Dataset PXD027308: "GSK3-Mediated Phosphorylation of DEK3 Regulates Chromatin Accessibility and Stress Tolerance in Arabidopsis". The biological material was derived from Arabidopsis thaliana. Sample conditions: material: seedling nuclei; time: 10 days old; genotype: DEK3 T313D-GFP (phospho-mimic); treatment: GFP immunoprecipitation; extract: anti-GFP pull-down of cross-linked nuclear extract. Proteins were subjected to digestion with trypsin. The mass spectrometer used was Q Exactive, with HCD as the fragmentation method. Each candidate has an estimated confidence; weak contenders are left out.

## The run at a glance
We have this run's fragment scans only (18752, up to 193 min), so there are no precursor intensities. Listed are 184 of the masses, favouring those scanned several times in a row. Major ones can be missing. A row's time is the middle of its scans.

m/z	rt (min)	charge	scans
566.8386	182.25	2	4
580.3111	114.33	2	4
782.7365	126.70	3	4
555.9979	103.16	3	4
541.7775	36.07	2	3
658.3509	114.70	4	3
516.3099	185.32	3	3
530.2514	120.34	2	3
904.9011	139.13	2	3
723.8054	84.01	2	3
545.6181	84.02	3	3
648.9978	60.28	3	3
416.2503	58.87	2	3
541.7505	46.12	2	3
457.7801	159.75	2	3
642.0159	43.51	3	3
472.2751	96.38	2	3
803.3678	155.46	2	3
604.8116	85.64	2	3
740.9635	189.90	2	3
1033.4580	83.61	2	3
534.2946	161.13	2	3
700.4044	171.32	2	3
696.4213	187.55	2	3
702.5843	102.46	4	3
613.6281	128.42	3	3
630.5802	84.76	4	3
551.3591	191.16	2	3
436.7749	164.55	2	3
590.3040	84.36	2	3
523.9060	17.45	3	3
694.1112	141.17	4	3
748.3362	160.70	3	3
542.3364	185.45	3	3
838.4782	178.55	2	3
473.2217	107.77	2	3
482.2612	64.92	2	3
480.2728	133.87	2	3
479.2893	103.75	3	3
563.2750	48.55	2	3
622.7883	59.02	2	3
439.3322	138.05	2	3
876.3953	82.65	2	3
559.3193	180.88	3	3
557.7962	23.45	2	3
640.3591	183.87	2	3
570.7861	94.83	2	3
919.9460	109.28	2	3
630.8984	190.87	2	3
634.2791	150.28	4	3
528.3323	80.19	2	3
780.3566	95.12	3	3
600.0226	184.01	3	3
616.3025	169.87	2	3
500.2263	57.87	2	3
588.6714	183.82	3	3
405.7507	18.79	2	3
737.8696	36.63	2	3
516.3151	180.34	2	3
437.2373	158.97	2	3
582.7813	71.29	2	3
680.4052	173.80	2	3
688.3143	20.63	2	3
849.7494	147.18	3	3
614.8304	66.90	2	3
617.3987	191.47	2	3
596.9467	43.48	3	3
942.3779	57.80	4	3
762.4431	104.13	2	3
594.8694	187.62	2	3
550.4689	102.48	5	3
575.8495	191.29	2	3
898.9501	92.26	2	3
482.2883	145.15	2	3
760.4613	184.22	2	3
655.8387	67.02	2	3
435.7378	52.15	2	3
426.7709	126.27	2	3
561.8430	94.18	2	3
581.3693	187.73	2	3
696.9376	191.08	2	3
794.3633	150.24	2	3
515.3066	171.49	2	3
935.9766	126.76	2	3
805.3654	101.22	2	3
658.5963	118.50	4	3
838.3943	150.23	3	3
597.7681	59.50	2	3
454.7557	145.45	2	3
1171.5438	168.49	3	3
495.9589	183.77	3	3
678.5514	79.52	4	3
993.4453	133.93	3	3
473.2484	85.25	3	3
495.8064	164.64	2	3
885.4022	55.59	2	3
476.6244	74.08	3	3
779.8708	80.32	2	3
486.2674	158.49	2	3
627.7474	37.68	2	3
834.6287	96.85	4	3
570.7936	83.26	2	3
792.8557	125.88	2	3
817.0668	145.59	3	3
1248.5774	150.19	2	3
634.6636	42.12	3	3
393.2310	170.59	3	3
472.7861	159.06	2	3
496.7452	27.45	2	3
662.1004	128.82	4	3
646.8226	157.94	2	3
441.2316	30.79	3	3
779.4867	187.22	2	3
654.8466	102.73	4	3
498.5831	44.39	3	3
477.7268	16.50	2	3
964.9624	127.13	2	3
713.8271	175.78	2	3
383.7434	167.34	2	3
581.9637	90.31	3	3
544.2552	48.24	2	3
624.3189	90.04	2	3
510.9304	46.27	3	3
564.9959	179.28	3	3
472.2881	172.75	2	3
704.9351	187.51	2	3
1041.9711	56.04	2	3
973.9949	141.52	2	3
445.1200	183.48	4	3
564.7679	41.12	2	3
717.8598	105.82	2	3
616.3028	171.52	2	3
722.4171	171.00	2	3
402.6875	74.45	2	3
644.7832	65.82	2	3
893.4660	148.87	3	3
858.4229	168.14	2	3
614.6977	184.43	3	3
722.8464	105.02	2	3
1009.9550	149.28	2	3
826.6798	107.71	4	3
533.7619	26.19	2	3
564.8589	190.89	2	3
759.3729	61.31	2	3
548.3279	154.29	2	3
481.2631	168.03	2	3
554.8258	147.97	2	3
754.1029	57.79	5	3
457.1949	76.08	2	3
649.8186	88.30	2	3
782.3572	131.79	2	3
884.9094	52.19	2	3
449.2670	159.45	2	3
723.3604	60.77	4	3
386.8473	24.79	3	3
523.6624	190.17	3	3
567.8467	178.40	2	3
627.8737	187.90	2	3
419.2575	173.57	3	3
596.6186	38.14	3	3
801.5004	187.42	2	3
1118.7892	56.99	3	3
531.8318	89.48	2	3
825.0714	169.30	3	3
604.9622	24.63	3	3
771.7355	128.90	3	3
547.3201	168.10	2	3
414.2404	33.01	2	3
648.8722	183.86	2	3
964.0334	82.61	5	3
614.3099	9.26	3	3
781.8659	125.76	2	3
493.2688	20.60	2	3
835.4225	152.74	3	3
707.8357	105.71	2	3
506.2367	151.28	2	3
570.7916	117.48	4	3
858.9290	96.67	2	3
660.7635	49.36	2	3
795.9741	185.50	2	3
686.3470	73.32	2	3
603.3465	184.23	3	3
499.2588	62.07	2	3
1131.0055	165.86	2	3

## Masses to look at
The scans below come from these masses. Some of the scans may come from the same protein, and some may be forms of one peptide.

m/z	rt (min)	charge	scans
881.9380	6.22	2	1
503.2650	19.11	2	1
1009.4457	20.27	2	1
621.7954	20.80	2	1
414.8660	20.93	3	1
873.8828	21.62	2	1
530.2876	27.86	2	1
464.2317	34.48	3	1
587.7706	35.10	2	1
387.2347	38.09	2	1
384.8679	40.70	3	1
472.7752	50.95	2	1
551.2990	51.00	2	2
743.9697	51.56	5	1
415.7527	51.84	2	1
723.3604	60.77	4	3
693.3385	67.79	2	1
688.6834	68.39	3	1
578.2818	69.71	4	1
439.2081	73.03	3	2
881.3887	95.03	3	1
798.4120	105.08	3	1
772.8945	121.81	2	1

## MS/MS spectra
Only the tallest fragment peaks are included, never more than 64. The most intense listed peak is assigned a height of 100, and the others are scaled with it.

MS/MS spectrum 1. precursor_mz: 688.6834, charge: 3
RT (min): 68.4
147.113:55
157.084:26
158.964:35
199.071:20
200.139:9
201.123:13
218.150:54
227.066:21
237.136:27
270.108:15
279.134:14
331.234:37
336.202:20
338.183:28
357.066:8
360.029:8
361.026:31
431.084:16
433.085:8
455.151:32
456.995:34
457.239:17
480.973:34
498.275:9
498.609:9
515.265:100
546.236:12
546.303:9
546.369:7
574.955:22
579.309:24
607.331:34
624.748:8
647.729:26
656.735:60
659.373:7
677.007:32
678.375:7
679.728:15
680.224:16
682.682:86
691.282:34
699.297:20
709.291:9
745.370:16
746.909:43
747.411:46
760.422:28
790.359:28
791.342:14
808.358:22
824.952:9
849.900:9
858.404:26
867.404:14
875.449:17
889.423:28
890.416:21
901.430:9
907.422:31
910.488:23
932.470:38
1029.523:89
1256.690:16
Candidate peptides:
  EDGNGVHVVKPGDTVNDIAK, 99%
Protein: Immunoglobulin G-binding protein A (spa, P38507, Staphylococcus aureus), a common contaminant
Peaks accounted for: y1 (147.113); y2 (218.150); y3 (331.234); y6 (659.373); y7 (760.422); y8 (875.449); y9 (932.470); y10 (1029.523); y10 2+ (515.265); y11 2+ (579.309); y12 (1256.690); y13 2+ (678.375); y14 2+ (746.909); y16 2+ (824.952); y18 2+ (910.488); y18 3+ (607.331); b7 (709.291); b8 (808.358); b9 (907.422); b17 2+ (867.404); y2-H2O (200.139); y2-NH3 (201.123); b2-H2O (227.066); b5-H2O (455.151); b7-H2O (691.282); b9-H2O (889.423); p-H2O 3+ (682.682); int VH (237.136); int PGD (270.108); int VHV (336.202); y14 2+ M+1 (747.411)

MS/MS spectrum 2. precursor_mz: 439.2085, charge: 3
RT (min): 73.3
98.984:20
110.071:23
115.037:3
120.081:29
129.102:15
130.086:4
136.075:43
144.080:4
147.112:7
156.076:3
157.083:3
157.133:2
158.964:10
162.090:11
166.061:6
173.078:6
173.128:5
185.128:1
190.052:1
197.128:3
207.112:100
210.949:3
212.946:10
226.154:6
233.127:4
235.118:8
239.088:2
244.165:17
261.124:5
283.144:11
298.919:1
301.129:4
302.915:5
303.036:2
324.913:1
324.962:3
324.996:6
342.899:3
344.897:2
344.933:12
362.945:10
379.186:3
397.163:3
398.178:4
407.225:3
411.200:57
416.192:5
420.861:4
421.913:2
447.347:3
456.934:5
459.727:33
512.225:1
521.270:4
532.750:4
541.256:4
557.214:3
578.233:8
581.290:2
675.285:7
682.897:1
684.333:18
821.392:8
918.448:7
Candidate peptides:
  SFYPHYNYPK, 99%
Protein: NAD(P)-binding Rossmann-fold superfamily protein (CRL1, O22809)
Peaks accounted for: y1 (147.112); y2 (244.165); y3 (407.225); y4 (521.270); y5 (684.333); y6 (821.392); y6 2+ (411.200); y7 (918.448); y7 2+ (459.727); y8 2+ (541.256); y1-H2O (129.102); y1-NH3 (130.086); y2-H2O (226.154); a2 (207.112); int YP-CO (233.127); int PH (235.118); int YP (261.124); int HY (301.129); int PHYN (512.225); int HYNY (578.233); int PHYNY (675.285); H immonium (110.071); F immonium (120.081); Y immonium (136.075)

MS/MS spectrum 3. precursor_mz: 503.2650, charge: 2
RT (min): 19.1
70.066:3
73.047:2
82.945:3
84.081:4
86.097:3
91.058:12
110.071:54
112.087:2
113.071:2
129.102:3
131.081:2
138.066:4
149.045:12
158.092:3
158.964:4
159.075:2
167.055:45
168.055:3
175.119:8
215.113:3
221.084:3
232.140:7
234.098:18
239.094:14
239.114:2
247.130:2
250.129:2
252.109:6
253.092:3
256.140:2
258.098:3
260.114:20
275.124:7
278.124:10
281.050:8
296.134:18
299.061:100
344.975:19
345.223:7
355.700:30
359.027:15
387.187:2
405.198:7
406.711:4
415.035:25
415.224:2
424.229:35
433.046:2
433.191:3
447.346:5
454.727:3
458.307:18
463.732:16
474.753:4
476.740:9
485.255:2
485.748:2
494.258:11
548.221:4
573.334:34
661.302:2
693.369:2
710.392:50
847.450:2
Candidate peptides:
  GTHHDIIGR, 99%
Protein: Oleosin 18.5 kDa (At4g25140, P29525)
Peaks accounted for: y1 (175.119); y2 (232.140); y3 (345.223); y4 (458.307); y5 (573.334); y6 (710.392); y6 2+ (355.700); y7 (847.450); y7 2+ (424.229); y8 2+ (474.753); b2 (159.075); b3 (296.134); b4 (433.191); b5 (548.221); b6 (661.302); y1-NH3 (158.092); y2-NH3 (215.113); y6-NH3 (693.369); y7-H2O 2+ (415.224); b3-H2O (278.124); a2 (131.081); a4 (405.198); p-H2O 2+ (494.258); int TH (239.114); int HH-CO (247.130); int HD (253.092); int HH (275.124); L/I immonium (86.097); H immonium (110.071); R-NH3 immonium (112.087)

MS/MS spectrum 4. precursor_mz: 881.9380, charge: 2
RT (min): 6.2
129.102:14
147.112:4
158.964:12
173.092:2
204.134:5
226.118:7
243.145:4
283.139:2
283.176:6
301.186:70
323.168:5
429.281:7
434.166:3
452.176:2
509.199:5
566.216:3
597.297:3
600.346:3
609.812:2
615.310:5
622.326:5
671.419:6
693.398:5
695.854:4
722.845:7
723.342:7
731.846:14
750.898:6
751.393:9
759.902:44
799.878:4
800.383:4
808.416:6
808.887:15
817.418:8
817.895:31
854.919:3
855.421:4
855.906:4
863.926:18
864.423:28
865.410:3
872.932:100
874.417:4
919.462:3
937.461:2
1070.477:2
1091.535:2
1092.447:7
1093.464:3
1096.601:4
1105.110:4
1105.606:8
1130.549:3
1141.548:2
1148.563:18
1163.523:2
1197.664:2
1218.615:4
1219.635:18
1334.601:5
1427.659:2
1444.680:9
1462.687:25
Candidate peptides:
  EDGNKPGKEDNKKPGK and a sodium ion in place of a proton (+21.982 Da), position not fixed by the fragments, 90%
Protein: Immunoglobulin G-binding protein A (spa, P38507, Staphylococcus aureus), a common contaminant
Peaks accounted for: y1 (147.112); y2 (204.134); y3 (301.186); y4 (429.281); y6 (671.419); y8 (937.461); y11 (1219.635); y14 2+ (759.902); y15 2+ (817.418); b10 (1092.447); b12 (1334.601); b13 (1462.687); b13 2+ (731.846); b15 2+ (808.887); y1-H2O (129.102); y3-H2O (283.176); y8-H2O (919.462); y14-H2O 2+ (750.898); y14-NH3 2+ (751.393); y15-H2O 2+ (808.416); b13-H2O (1444.680); b13-H2O 2+ (722.845); b15-H2O 2+ (799.878); p-H2O 2+ (872.932); int NK (243.145); int GKE[Cation:Na]D (452.176); int KE[Cation:Na]DN (509.199); b13-H2O 2+ M+1 (723.342); b15-H2O 2+ M+1 (800.383)

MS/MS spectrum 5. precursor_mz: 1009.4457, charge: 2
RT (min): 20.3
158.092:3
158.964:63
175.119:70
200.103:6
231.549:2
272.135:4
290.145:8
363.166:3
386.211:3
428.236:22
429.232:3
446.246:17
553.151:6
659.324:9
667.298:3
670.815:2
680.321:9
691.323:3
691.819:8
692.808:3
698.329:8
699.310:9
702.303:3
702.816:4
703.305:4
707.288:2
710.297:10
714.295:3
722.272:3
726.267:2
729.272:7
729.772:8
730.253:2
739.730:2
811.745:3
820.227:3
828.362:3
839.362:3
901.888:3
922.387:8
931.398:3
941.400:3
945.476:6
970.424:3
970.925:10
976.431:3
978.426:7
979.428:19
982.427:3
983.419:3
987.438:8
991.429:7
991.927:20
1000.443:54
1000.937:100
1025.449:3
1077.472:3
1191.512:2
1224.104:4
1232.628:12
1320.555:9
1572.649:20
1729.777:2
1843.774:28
Candidate peptides:
  AQYYGQQHTGGEHDRDR, 99%
Protein: Oleosin 18.5 kDa (At4g25140, P29525)
Peaks accounted for: y1 (175.119); y2 (290.145); y3 (446.246); y5 (698.329); y14 2+ (828.362); b2 (200.103); b3 (363.166); b7 (839.362); b8 (976.431); b9 (1077.472); b11 (1191.512); b12 (1320.555); b14 (1572.649); b16 (1843.774); b16 2+ (922.387); y1-NH3 (158.092); y2-H2O (272.135); y3-H2O (428.236); y5-H2O (680.321); y9-NH3 (1025.449); p-H2O 2+ (1000.443); p-NH3 2+ (1000.937)

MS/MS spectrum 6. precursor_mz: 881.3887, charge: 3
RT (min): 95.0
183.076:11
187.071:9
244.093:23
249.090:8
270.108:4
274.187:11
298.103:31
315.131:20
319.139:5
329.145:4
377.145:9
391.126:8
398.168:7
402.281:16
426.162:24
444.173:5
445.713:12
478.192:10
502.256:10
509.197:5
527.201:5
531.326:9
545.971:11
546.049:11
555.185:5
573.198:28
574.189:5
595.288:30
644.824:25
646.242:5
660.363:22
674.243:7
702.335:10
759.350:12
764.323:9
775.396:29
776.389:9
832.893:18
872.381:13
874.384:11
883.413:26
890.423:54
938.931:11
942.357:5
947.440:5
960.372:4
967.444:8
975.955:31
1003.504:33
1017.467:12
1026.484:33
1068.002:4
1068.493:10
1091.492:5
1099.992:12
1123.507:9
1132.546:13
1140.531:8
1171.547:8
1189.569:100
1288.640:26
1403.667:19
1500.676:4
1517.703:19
Candidate peptides:
  EADQM[Oxidation]TGQTFNDVGEIDDEEKVR, 99%
Protein: Late embryogenesis abundant protein At3g53040 (At3g53040, Q9LF88)
Peaks accounted for: y2 (274.187); y3 (402.281); y4 (531.326); y5 (660.363); y6 (775.396); y7 (890.423); y7 2+ (445.713); y8 (1003.504); y8 2+ (502.256); y9 (1132.546); y10 (1189.569); y10 2+ (595.288); y11 (1288.640); y11 2+ (644.824); y12 (1403.667); y12 2+ (702.335); y13 (1517.703); y13 2+ (759.350); y14 2+ (832.893); y15 2+ (883.413); y16 2+ (947.440); y17 2+ (975.955); y18 2+ (1026.484); y19 2+ (1099.992); b4 (444.173); y10-H2O (1171.547); y13-NH3 (1500.676); y16-NH3 2+ (938.931); y17-NH3 2+ (967.444); y18-H2O 2+ (1017.467); y19-CH4SO 2+ (1068.002); y19-NH3 2+ (1091.492); b2-H2O (183.076); b3-H2O (298.103); b4-H2O (426.162); b5-H2O (573.198); b5-NH3 (574.189); b6-H2O (674.243); b9-H2O (960.372); int AD (187.071); int DQ (244.093); int M[Oxidation]T (249.090); int ADQ (315.131); int NDV (329.145); int QM[Oxidation]T (377.145); int DQM[Oxidation] (391.126); int TFND (478.192)

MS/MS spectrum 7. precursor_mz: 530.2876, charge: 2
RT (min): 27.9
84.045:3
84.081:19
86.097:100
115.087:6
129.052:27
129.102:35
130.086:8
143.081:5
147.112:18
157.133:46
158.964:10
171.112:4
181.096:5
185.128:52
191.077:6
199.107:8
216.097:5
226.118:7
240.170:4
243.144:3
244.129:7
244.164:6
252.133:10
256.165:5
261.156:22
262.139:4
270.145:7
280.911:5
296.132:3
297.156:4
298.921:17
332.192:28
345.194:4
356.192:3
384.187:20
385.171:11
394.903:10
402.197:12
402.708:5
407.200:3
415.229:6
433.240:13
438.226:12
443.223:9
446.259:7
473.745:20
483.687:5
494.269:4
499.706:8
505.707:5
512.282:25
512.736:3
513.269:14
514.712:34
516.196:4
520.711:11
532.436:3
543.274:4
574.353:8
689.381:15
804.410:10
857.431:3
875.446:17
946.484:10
Candidate peptides:
  IAADN[Deamidated]KLADK, 99%
Protein: Immunoglobulin G-binding protein A (spa, P38507, Staphylococcus aureus), a common contaminant
Peaks accounted for: y1 (147.112); y2 (262.139); y4 (446.259); y5 (574.353); y6 (689.381); y6 2+ (345.194); y7 (804.410); y7 2+ (402.708); y8 (875.446); y8 2+ (438.226); y9 (946.484); y9 2+ (473.745); b2 (185.128); b3 (256.165); y1-H2O (129.102); y1-NH3 (130.086); y2-H2O (244.129); y8-H2O (857.431); a2 (157.133); int AA-CO (115.087); int AA (143.081); K-NH3 immonium (84.081); L/I immonium (86.097)

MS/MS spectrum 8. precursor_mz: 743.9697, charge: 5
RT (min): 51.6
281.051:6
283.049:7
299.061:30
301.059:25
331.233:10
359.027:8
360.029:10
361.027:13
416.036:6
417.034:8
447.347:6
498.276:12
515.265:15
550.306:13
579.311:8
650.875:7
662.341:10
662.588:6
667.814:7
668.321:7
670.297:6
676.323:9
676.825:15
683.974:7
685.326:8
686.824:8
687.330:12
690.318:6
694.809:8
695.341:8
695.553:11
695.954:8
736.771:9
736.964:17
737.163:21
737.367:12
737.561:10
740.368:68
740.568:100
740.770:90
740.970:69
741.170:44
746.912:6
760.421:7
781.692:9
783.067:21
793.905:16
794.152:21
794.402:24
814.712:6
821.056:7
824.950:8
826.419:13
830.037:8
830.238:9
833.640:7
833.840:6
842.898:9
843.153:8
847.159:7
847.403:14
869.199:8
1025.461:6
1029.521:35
Candidate peptides:
  EDGNKPGKEDGNKPGKEDGN[Deamidated]GVHVVKPGDTVNDIAK, 40%
  EDGNKPGKEDGN[Deamidated]KPGKEDGNGVHVVKPGDTVNDIAK, 5%
The peaks do not settle the modification site.
Protein: Immunoglobulin G-binding protein A (spa, P38507, Staphylococcus aureus), a common contaminant, if the peptide is right
Peaks accounted for (top candidate): y3 (331.233); y7 (760.421); y10 (1029.521); y10 2+ (515.265); y11 2+ (579.311); y14 2+ (746.912); y14 3+ (498.276); y16 2+ (824.950); y16 3+ (550.306); y23 3+ (783.067); b13 2+ (685.326); b13-H2O 2+ (676.323); b20-H2O 2+ (1025.461); p-H2O 5+ (740.368); p-NH3 5+ (740.568); p-NH3 5+ M+1 (740.770); p-NH3 5+ M+2 (740.970); p-NH3 5+ M+3 (741.170)

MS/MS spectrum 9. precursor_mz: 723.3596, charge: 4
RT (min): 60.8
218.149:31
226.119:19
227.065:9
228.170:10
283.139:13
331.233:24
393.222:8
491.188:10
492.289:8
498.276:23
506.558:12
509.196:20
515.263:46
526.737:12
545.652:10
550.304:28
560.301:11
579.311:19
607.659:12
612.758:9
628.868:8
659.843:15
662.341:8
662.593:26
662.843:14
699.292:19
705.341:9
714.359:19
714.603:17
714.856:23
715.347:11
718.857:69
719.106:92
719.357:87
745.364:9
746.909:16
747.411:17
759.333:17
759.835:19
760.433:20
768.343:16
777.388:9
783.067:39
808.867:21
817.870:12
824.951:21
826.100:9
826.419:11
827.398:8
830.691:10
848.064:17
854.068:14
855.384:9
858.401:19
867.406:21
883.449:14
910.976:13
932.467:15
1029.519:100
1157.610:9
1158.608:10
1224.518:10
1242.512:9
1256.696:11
Compared with scan 1, this peptide measures about 826.38 Da heavier. Recurring here: that scan's y3, y9, y10, y10 2+, y11 2+, y12, y14 2+ and y16 2+.
Candidate peptides:
  EDGNKPGKEDGN[Deamidated]GVHVVKPGDTVNDIAK, 80%
  EDGN[Deamidated]KPGKEDGNGVHVVKPGDTVNDIAK, 10%
The peaks do not settle the modification site.
Protein: Immunoglobulin G-binding protein A (spa, P38507, Staphylococcus aureus), a common contaminant
Peaks accounted for (top candidate): y2 (218.149); y3 (331.233); y5 (560.301); y9 (932.467); y10 (1029.519); y10 2+ (515.263); y11 (1157.610); y11 2+ (579.311); y12 (1256.696); y14 2+ (746.909); y14 3+ (498.276); y16 2+ (824.951); y16 3+ (550.304); y18 2+ (910.976); y18 3+ (607.659); y23 3+ (783.067); y26 4+ (662.341); b12 (1242.512); b15 2+ (768.343); b16 2+ (817.870); b17 2+ (867.406); b25 3+ (854.068); b2-H2O (227.065); b10-H2O 2+ (526.737); b12-H2O (1224.518); b12-H2O 2+ (612.758); b15-H2O 2+ (759.333); b15-NH3 2+ (759.835); b16-H2O 2+ (808.867); b17-H2O 2+ (858.401); p-H2O 4+ (718.857); p-NH3 4+ (719.106); int VK (228.170); int GVHV (393.222); p-NH3 4+ M+1 (719.357); y14 2+ M+1 (747.411); y11 M+1 (1158.608)

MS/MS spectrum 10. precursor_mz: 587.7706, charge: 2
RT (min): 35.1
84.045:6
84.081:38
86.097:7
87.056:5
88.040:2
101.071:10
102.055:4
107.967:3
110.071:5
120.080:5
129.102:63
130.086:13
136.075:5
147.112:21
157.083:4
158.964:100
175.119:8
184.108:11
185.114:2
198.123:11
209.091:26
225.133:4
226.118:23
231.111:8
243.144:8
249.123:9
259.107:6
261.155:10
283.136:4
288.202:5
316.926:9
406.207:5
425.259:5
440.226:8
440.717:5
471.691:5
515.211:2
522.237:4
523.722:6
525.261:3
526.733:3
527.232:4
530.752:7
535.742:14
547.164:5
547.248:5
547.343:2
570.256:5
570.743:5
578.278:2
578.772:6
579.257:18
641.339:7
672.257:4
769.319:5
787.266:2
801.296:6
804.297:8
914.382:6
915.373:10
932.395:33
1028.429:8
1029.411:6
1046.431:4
Candidate peptides:
  NKYEDEINK and a sodium ion in place of a proton (+21.982 Da), position not fixed by the fragments, 90%
Peaks accounted for: y1 (147.112); y2 (261.155); y7 (932.395); y8 2+ (530.752); b2 (243.144); b3 (406.207); b5 (672.257); b6 (801.296); b7 (914.382); b8 (1028.429); y1-H2O (129.102); y1-NH3 (130.086); y7-NH3 (915.373); y8-NH3 2+ (522.237); b2-H2O (225.133); b2-NH3 (226.118); a1 (87.056); p-NH3 2+ (579.257); E-H2O immonium (84.045); K-NH3 immonium (84.081); L/I immonium (86.097); D immonium (88.040); E immonium (102.055); Y immonium (136.075)

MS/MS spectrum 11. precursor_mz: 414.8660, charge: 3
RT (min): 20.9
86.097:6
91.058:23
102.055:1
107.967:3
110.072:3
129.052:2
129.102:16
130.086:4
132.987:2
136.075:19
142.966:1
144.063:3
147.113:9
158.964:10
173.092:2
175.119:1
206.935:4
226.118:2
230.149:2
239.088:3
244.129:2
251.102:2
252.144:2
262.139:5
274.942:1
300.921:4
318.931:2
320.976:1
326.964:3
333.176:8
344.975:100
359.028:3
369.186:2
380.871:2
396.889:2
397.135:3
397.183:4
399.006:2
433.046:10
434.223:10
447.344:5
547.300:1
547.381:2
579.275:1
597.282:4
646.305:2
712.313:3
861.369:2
Candidate peptides:
  TKETADYTADK, 99%
Protein: Late embryogenesis abundant protein At3g53040 (At3g53040, Q9LF88)
Peaks accounted for: y1 (147.113); y2 (262.139); y3 (333.176); y4 (434.223); y5 (597.282); y6 (712.313); b2 (230.149); b6 (646.305); y1-H2O (129.102); y1-NH3 (130.086); y2-H2O (244.129); y5-H2O (579.275); E immonium (102.055); Y immonium (136.075)

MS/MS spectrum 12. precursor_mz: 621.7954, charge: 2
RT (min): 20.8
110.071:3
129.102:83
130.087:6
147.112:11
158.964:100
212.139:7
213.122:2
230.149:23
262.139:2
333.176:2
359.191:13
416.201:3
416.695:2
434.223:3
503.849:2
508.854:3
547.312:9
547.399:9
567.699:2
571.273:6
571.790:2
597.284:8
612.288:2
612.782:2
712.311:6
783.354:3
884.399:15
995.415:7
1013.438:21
Same neutral mass as scan 11, at another charge and at about the same time. Shared peaks include scan 11's b2, y1, y2, y3, y4, y5 and y6.
Candidate peptides:
  TKETADYTADK, 99%
Protein: Late embryogenesis abundant protein At3g53040 (At3g53040, Q9LF88)
Peaks accounted for: y1 (147.112); y2 (262.139); y3 (333.176); y4 (434.223); y5 (597.284); y6 (712.311); y7 (783.354); y8 (884.399); y9 (1013.438); y10 2+ (571.273); b2 (230.149); b3 (359.191); y1-H2O (129.102); y1-NH3 (130.087); b2-H2O (212.139); b2-NH3 (213.122); p-H2O 2+ (612.782)

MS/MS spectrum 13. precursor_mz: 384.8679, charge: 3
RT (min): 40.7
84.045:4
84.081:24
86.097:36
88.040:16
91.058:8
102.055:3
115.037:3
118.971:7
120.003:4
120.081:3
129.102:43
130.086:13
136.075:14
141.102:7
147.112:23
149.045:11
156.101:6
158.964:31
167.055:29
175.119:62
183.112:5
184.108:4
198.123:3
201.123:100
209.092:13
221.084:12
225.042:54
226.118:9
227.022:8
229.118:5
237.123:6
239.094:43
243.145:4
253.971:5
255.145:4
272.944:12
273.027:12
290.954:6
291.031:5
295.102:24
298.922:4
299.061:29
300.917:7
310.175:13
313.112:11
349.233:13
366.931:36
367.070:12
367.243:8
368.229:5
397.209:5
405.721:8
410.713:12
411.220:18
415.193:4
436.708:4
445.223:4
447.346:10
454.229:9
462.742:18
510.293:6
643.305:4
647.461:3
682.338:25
Candidate peptides:
  DINKGDVTYK, 99%
Protein: Late embryogenesis abundant protein At3g53040 (At3g53040, Q9LF88)
Peaks accounted for: y1 (147.112); y2 (310.175); y3 (411.220); y4 (510.293); y6 (682.338); y7 2+ (405.721); y8 2+ (462.742); b2 (229.118); b6 (643.305); y1-H2O (129.102); y1-NH3 (130.086); y7-NH3 2+ (397.209); b4-NH3 (454.229); a1 (88.040); a2 (201.123); int NKGD (415.193); K-NH3 immonium (84.081); L/I immonium (86.097); Y immonium (136.075)

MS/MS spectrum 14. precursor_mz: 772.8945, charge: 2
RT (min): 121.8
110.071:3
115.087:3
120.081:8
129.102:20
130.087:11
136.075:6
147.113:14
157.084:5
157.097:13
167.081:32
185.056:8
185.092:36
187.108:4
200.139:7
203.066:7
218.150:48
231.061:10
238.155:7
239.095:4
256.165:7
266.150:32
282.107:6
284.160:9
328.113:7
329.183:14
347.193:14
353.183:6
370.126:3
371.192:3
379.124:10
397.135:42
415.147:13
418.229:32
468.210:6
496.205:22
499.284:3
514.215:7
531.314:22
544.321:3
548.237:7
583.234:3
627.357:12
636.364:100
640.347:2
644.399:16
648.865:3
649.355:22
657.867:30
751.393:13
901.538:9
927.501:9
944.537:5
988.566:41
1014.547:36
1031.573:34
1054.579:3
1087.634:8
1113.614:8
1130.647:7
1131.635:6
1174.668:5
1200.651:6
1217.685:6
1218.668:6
Candidate peptides:
  DDPSVSK[Carbamyl]EILAEAK, 90%
Protein: Immunoglobulin G-binding protein A (spa, P38507, Staphylococcus aureus), a common contaminant
Peaks accounted for: y1 (147.113); y2 (218.150); y3 (347.193); y4 (418.229); y5 (531.314); y6 (644.399); y8 (944.537); y9 (1031.573); y10 (1130.647); y11 (1217.685); y12 2+ (657.867); b2 (231.061); b3 (328.113); b4 (415.147); b5 (514.215); y1-H2O (129.102); y1-NH3 (130.087); y2-H2O (200.139); y3-H2O (329.183); y9-NH3 (1014.547); y10-NH3 (1113.614); y11-NH3 (1200.651); y12-H2O 2+ (648.865); y12-NH3 2+ (649.355); b4-H2O (397.135); b5-H2O (496.205); b6-H2O (583.234); a2 (203.066); int PS-CO (157.097); int PS-H2O (167.081); int PS (185.092); int SV (187.108); int PSV-H2O (266.150); int PSV (284.160); int PSVS (371.192)

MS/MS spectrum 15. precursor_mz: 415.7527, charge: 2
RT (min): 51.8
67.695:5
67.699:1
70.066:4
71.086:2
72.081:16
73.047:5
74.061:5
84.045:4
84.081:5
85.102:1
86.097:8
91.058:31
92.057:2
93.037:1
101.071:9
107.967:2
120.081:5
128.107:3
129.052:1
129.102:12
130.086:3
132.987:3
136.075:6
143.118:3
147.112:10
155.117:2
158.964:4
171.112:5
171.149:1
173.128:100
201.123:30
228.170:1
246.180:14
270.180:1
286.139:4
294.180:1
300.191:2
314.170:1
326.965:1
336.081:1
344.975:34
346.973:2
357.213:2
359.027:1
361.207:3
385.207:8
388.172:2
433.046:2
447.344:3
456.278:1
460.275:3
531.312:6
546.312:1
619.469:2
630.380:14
Candidate peptides:
  TVVAVDVK, 99%
Protein: Late embryogenesis abundant protein At3g53040 (At3g53040, Q9LF88)
Peaks accounted for: y1 (147.112); y2 (246.180); y3 (361.207); y4 (460.275); y5 (531.312); y6 (630.380); b2 (201.123); b3 (300.191); y1-H2O (129.102); y1-NH3 (130.086); y2-H2O (228.170); a1 (74.061); a2 (173.128); int VA-CO (143.118); int VA (171.112); int VVA (270.180); int AVD (286.139); int VDV (314.170); int VAVD (385.207); V immonium (72.081); K-NH3 immonium (84.081)

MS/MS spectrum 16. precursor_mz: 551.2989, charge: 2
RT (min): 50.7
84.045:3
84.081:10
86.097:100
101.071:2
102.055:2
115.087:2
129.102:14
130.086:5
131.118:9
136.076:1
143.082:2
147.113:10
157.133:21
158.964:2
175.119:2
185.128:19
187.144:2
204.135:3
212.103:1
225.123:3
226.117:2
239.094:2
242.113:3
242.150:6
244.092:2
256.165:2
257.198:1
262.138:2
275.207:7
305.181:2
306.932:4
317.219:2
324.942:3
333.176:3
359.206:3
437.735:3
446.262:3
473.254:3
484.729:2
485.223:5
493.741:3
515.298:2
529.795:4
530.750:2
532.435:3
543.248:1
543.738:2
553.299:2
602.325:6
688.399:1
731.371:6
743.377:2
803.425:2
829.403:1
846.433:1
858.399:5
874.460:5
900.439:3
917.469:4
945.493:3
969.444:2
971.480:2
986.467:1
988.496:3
Relative to scan 7, the neutral mass is about 42.02 Da heavier. Shared peaks include that scan's b2, b3, y1, y2 and y4. Moved by the same mass: that scan's y7 to 846.433, y8 to 917.469, y9 to 988.496.
Candidate peptides:
  IAADNK[Carbamyl]LADK, 80%
Protein: Immunoglobulin G-binding protein A (spa, P38507, Staphylococcus aureus), a common contaminant, if the peptide is right
Peaks accounted for: y1 (147.113); y2 (262.138); y3 (333.176); y4 (446.262); y7 (846.433); y8 (917.469); y9 (988.496); b2 (185.128); b3 (256.165); y1-H2O (129.102); y1-NH3 (130.086); y7-NH3 (829.403); y8-NH3 (900.439); y9-NH3 (971.480); a2 (157.133); int AA-CO (115.087); int AA (143.082); K-NH3 immonium (84.081); L/I immonium (86.097)

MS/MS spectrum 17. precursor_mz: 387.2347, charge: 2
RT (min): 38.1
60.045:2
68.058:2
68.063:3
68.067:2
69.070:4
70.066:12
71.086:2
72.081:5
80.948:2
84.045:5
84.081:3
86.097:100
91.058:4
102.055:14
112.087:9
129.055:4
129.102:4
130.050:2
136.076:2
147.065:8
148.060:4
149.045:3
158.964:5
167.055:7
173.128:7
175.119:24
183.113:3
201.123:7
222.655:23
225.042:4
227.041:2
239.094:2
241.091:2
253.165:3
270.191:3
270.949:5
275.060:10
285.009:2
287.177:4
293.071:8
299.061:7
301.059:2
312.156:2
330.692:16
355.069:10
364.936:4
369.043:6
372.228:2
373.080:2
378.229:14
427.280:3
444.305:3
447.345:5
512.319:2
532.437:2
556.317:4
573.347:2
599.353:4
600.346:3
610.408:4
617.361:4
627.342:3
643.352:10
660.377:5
Candidate peptides:
  KAATNIR, 30%
Protein: Putative elongation factor TypA-like SVR3, chloroplastic (SVR3, F4K410), if the peptide is right
Peaks accounted for: y1 (175.119); b4 (372.228); b6 (599.353); y2-H2O (270.191); y5-H2O (556.317); b2-NH3 (183.113); b3-H2O (253.165); p-H2O 2+ (378.229); K-NH3 immonium (84.081); L/I immonium (86.097); R-NH3 immonium (112.087)

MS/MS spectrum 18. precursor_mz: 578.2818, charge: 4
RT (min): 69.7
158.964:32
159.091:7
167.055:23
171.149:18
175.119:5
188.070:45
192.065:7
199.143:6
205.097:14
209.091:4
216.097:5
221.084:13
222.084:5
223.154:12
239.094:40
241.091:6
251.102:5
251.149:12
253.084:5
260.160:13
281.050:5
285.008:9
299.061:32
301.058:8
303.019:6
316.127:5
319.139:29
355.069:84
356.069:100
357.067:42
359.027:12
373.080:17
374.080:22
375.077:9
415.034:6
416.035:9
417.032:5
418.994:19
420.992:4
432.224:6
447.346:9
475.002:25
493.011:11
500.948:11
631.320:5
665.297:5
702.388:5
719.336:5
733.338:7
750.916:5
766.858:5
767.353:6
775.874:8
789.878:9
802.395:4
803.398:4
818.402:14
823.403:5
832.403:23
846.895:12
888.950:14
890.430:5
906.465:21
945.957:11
Candidate peptides: unidentified

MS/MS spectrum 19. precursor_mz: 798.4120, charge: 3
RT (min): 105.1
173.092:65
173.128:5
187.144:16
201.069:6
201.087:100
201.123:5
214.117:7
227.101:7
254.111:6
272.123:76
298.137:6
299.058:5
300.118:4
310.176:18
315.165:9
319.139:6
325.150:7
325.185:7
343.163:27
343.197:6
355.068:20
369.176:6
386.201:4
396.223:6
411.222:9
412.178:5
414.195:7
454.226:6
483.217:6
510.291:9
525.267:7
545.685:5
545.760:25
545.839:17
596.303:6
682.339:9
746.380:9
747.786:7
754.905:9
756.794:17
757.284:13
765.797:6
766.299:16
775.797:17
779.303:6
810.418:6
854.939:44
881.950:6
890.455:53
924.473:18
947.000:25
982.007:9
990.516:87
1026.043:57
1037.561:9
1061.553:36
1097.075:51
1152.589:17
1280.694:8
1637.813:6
Compared with scan 13, this peptide measures about 1240.63 Da heavier. Shared peaks include scan 13's y2, y3, y4 and y6. Moved by the same mass, divided by the ion's charge: scan 13's y7 2+ to 1026.043 (y19 2+ here).
Candidate peptides:
  AEAAASLAAEDLKDINKGDVTYK, 99%
Protein: Late embryogenesis abundant protein At3g53040 (At3g53040, Q9LF88)
Peaks accounted for: y2 (310.176); y3 (411.222); y4 (510.291); y6 (682.339); y8 (924.473); y9 (1037.561); y10 (1152.589); y11 (1280.694); y13 2+ (754.905); y15 2+ (854.939); y16 2+ (890.455); y17 2+ (947.000); y18 2+ (990.516); y19 2+ (1026.043); y20 2+ (1061.553); y21 2+ (1097.075); b2 (201.087); b3 (272.123); b4 (343.163); b5 (414.195); y8-NH3 2+ (454.226); y13-NH3 2+ (746.380); y14-H2O 2+ (810.418); y16-NH3 2+ (881.950); y18-NH3 2+ (982.007); b3-H2O (254.111); b4-H2O (325.150); b6-H2O (483.217); b7-H2O (596.303); a2 (173.092); a4 (315.165); a5 (386.201); int SL-CO (173.128); int SL (201.123); int AAA (214.117); int AASL (343.197)

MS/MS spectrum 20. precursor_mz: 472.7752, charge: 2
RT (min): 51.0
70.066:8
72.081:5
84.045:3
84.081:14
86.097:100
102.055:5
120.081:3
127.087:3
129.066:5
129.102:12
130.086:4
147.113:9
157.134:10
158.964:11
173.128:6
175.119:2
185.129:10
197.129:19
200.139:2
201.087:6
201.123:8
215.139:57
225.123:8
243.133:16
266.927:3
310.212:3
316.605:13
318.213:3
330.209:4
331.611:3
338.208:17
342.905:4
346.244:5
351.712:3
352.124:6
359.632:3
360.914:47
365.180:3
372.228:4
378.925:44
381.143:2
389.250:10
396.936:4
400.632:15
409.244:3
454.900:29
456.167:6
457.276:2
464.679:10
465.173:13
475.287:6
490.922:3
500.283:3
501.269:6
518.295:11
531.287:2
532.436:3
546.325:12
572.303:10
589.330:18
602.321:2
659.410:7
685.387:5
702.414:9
Candidate peptides:
  EILAEAK[Carbamyl]K, 90%
Protein: Immunoglobulin G-binding protein A (spa, P38507, Staphylococcus aureus), a common contaminant
Peaks accounted for: y1 (147.113); y2 (318.213); y3 (389.250); y4 (518.295); y5 (589.330); y6 (702.414); y6 2+ (351.712); b2 (243.133); y1-H2O (129.102); y1-NH3 (130.086); y3-NH3 (372.228); y4-H2O (500.283); y4-NH3 (501.269); y5-NH3 (572.303); y6-NH3 (685.387); b2-H2O (225.123); b3-H2O (338.208); b4-H2O (409.244); a1 (102.055); a2 (215.139); int LA-CO (157.134); int LA (185.129); int AE (201.087); E-H2O immonium (84.045); K-NH3 immonium (84.081); L/I immonium (86.097)

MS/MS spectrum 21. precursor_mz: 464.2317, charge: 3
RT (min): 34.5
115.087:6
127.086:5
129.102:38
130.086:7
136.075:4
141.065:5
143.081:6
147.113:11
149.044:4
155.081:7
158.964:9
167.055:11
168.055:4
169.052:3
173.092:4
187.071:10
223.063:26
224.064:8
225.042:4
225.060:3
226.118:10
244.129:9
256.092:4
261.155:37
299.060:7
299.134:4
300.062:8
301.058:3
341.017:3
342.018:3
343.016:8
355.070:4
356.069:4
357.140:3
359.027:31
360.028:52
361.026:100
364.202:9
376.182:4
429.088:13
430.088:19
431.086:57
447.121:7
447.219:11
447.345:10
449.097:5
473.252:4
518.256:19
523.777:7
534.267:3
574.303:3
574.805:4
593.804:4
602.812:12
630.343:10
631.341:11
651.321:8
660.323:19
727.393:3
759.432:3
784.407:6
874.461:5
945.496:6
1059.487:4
Candidate peptides:
  AN[Deamidated]GTTADKIAADNK, 99%
Protein: Immunoglobulin G-binding protein A (spa, P38507, Staphylococcus aureus), a common contaminant
Peaks accounted for: y1 (147.113); y2 (261.155); y3 (376.182); y4 (447.219); y5 (518.256); y6 (631.341); y7 (759.432); y8 (874.461); y9 (945.496); y9 2+ (473.252); y10 2+ (523.777); y11 2+ (574.303); y12 2+ (602.812); y13 2+ (660.323); b2 (187.071); y1-H2O (129.102); y1-NH3 (130.086); y2-NH3 (244.129); y12-H2O 2+ (593.804); y13-H2O 2+ (651.321); y11 2+ M+1 (574.805)

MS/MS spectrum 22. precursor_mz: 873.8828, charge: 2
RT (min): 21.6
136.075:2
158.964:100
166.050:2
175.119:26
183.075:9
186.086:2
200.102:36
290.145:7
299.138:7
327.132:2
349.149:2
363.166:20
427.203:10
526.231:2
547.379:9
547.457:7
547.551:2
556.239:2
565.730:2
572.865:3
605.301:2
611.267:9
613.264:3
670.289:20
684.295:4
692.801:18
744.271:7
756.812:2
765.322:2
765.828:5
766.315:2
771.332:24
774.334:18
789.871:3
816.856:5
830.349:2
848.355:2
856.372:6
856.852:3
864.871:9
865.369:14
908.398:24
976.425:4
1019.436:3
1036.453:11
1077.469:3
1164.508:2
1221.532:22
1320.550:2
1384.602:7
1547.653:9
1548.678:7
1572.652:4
Relative to scan 5, the neutral mass is about 271.13 Da lighter. The peaks in common include that scan's b2, b3, b8, b9, b12, b14, y1 and y2. Moved by the same mass, divided by the ion's charge: that scan's y5 to 427.203 (y3 here), y14 2+ to 692.801 (y12 2+ here).
Candidate peptides:
  AQYYGQQHTGGEHDR, 99%
Protein: Oleosin 18.5 kDa (At4g25140, P29525)
Peaks accounted for: y1 (175.119); y2 (290.145); y3 (427.203); y4 (556.239); y5 (613.264); y6 (670.289); y7 (771.332); y8 (908.398); y9 (1036.453); y10 (1164.508); y11 (1221.532); y11 2+ (611.267); y12 (1384.602); y12 2+ (692.801); y13 (1547.653); y13 2+ (774.334); b2 (200.102); b3 (363.166); b4 (526.231); b8 (976.425); b9 (1077.469); b12 (1320.550); b14 (1572.652); y9-NH3 (1019.436); y12-NH3 2+ (684.295); y13-H2O 2+ (765.322); y13-NH3 2+ (765.828); b2-NH3 (183.075); p-H2O 2+ (864.871); p-NH3 2+ (865.369); int GQ (186.086); int YY-CO (299.138); int YY (327.132); int YGQ (349.149); Y immonium (136.075)

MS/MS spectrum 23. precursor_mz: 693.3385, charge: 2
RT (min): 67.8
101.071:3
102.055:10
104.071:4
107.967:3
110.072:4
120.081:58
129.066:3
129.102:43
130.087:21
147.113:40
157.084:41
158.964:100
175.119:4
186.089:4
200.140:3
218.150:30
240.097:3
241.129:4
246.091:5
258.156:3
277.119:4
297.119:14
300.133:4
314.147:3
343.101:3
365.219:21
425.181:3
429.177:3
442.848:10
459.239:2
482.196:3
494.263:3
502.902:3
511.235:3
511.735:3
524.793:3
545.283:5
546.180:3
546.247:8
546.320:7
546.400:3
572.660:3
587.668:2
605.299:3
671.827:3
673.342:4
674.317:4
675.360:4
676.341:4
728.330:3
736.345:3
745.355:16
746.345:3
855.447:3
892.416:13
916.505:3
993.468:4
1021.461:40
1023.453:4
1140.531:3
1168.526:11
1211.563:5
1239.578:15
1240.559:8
Candidate peptides:
  TRAESEAFEFAK, 99%
Protein: NAD(P)-binding Rossmann-fold superfamily protein (CRL1, O22809)
Peaks accounted for: y1 (147.113); y2 (218.150); y3 (365.219); y4 (494.263); b2 (258.156); b6 (674.317); b7 (745.355); b8 (892.416); b9 (1021.461); b9 2+ (511.235); b10 (1168.526); b11 (1239.578); y1-H2O (129.102); y1-NH3 (130.087); y2-H2O (200.140); b2-NH3 (241.129); b7-NH3 (728.330); a9 (993.468); a10 (1140.531); a11 (1211.563); int FE (277.119); E immonium (102.055); F immonium (120.081); b9 2+ M+1 (511.735)

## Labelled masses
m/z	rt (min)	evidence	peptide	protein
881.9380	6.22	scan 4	EDGNKPGKEDNKKPGK + a sodium ion in place of a proton (+21.982 Da) (site open)	spa of Staphylococcus aureus, a contaminant
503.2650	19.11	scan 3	GTHHDIIGR	At4g25140
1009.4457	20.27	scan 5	AQYYGQQHTGGEHDRDR	At4g25140
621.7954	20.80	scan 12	TKETADYTADK	At3g53040
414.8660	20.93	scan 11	TKETADYTADK	At3g53040
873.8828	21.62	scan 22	AQYYGQQHTGGEHDR	At4g25140
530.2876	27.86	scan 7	IAADN[Deamidated]KLADK	spa of Staphylococcus aureus, a contaminant
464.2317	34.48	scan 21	AN[Deamidated]GTTADKIAADNK	spa of Staphylococcus aureus, a contaminant
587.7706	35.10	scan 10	NKYEDEINK, carrying a sodium ion in place of a proton (+21.982 Da) at an undetermined site	-
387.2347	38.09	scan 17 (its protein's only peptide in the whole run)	KAATNIR (only a guess)	SVR3, if the peptide is right (rests on one peptide)
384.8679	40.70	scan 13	DINKGDVTYK	At3g53040
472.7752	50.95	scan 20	EILAEAK[Carbamyl]K	spa of Staphylococcus aureus, a contaminant
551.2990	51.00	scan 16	IAADNK[Carbamyl]LADK (uncertain)	spa of Staphylococcus aureus, a contaminant, if the peptide is right
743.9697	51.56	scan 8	EDGNKPGKEDGNKPGKEDGN[Deamidated]GVHVVKPGDTVNDIAK (only a guess)	spa of Staphylococcus aureus, a contaminant, if the peptide is right
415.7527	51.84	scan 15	TVVAVDVK	At3g53040
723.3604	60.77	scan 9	EDGNKPGKEDGN[Deamidated]GVHVVKPGDTVNDIAK (site uncertain)	spa of Staphylococcus aureus, a contaminant
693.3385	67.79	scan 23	TRAESEAFEFAK	CRL1
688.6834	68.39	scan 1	EDGNGVHVVKPGDTVNDIAK	spa of Staphylococcus aureus, a contaminant
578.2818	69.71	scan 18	not assigned	-
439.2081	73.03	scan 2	SFYPHYNYPK	CRL1
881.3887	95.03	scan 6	EADQM[Oxidation]TGQTFNDVGEIDDEEKVR	At3g53040
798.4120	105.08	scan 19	AEAAASLAAEDLKDINKGDVTYK	At3g53040
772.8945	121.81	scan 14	DDPSVSK[Carbamyl]EILAEAK	spa of Staphylococcus aureus, a contaminant

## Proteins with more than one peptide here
- Scans 1, 4, 7, 9, 14, 20 and 21: 7 peptides of Immunoglobulin G-binding protein A (spa, P38507, Staphylococcus aureus), a common contaminant. These scans cover residues 305-319, 345-360 and 401-446 of its 508 residues. Scans 8 and 16 may belong here too.
- Scans 2 and 23: 2 peptides of NAD(P)-binding Rossmann-fold superfamily protein (CRL1, O22809). These scans cover residues 167-178 and 268-277 of its 321 residues.
- Scans 3, 5 and 22: 3 peptides of Oleosin 18.5 kDa (At4g25140, P29525). These scans cover residues 7-15 and 149-165 of its 173 residues.
- Scans 6, 11, 12, 13, 15 and 19: 5 peptides of Late embryogenesis abundant protein At3g53040 (At3g53040, Q9LF88). These scans cover residues 17-39, 109-119, 429-436 and 449-471 of its 479 residues.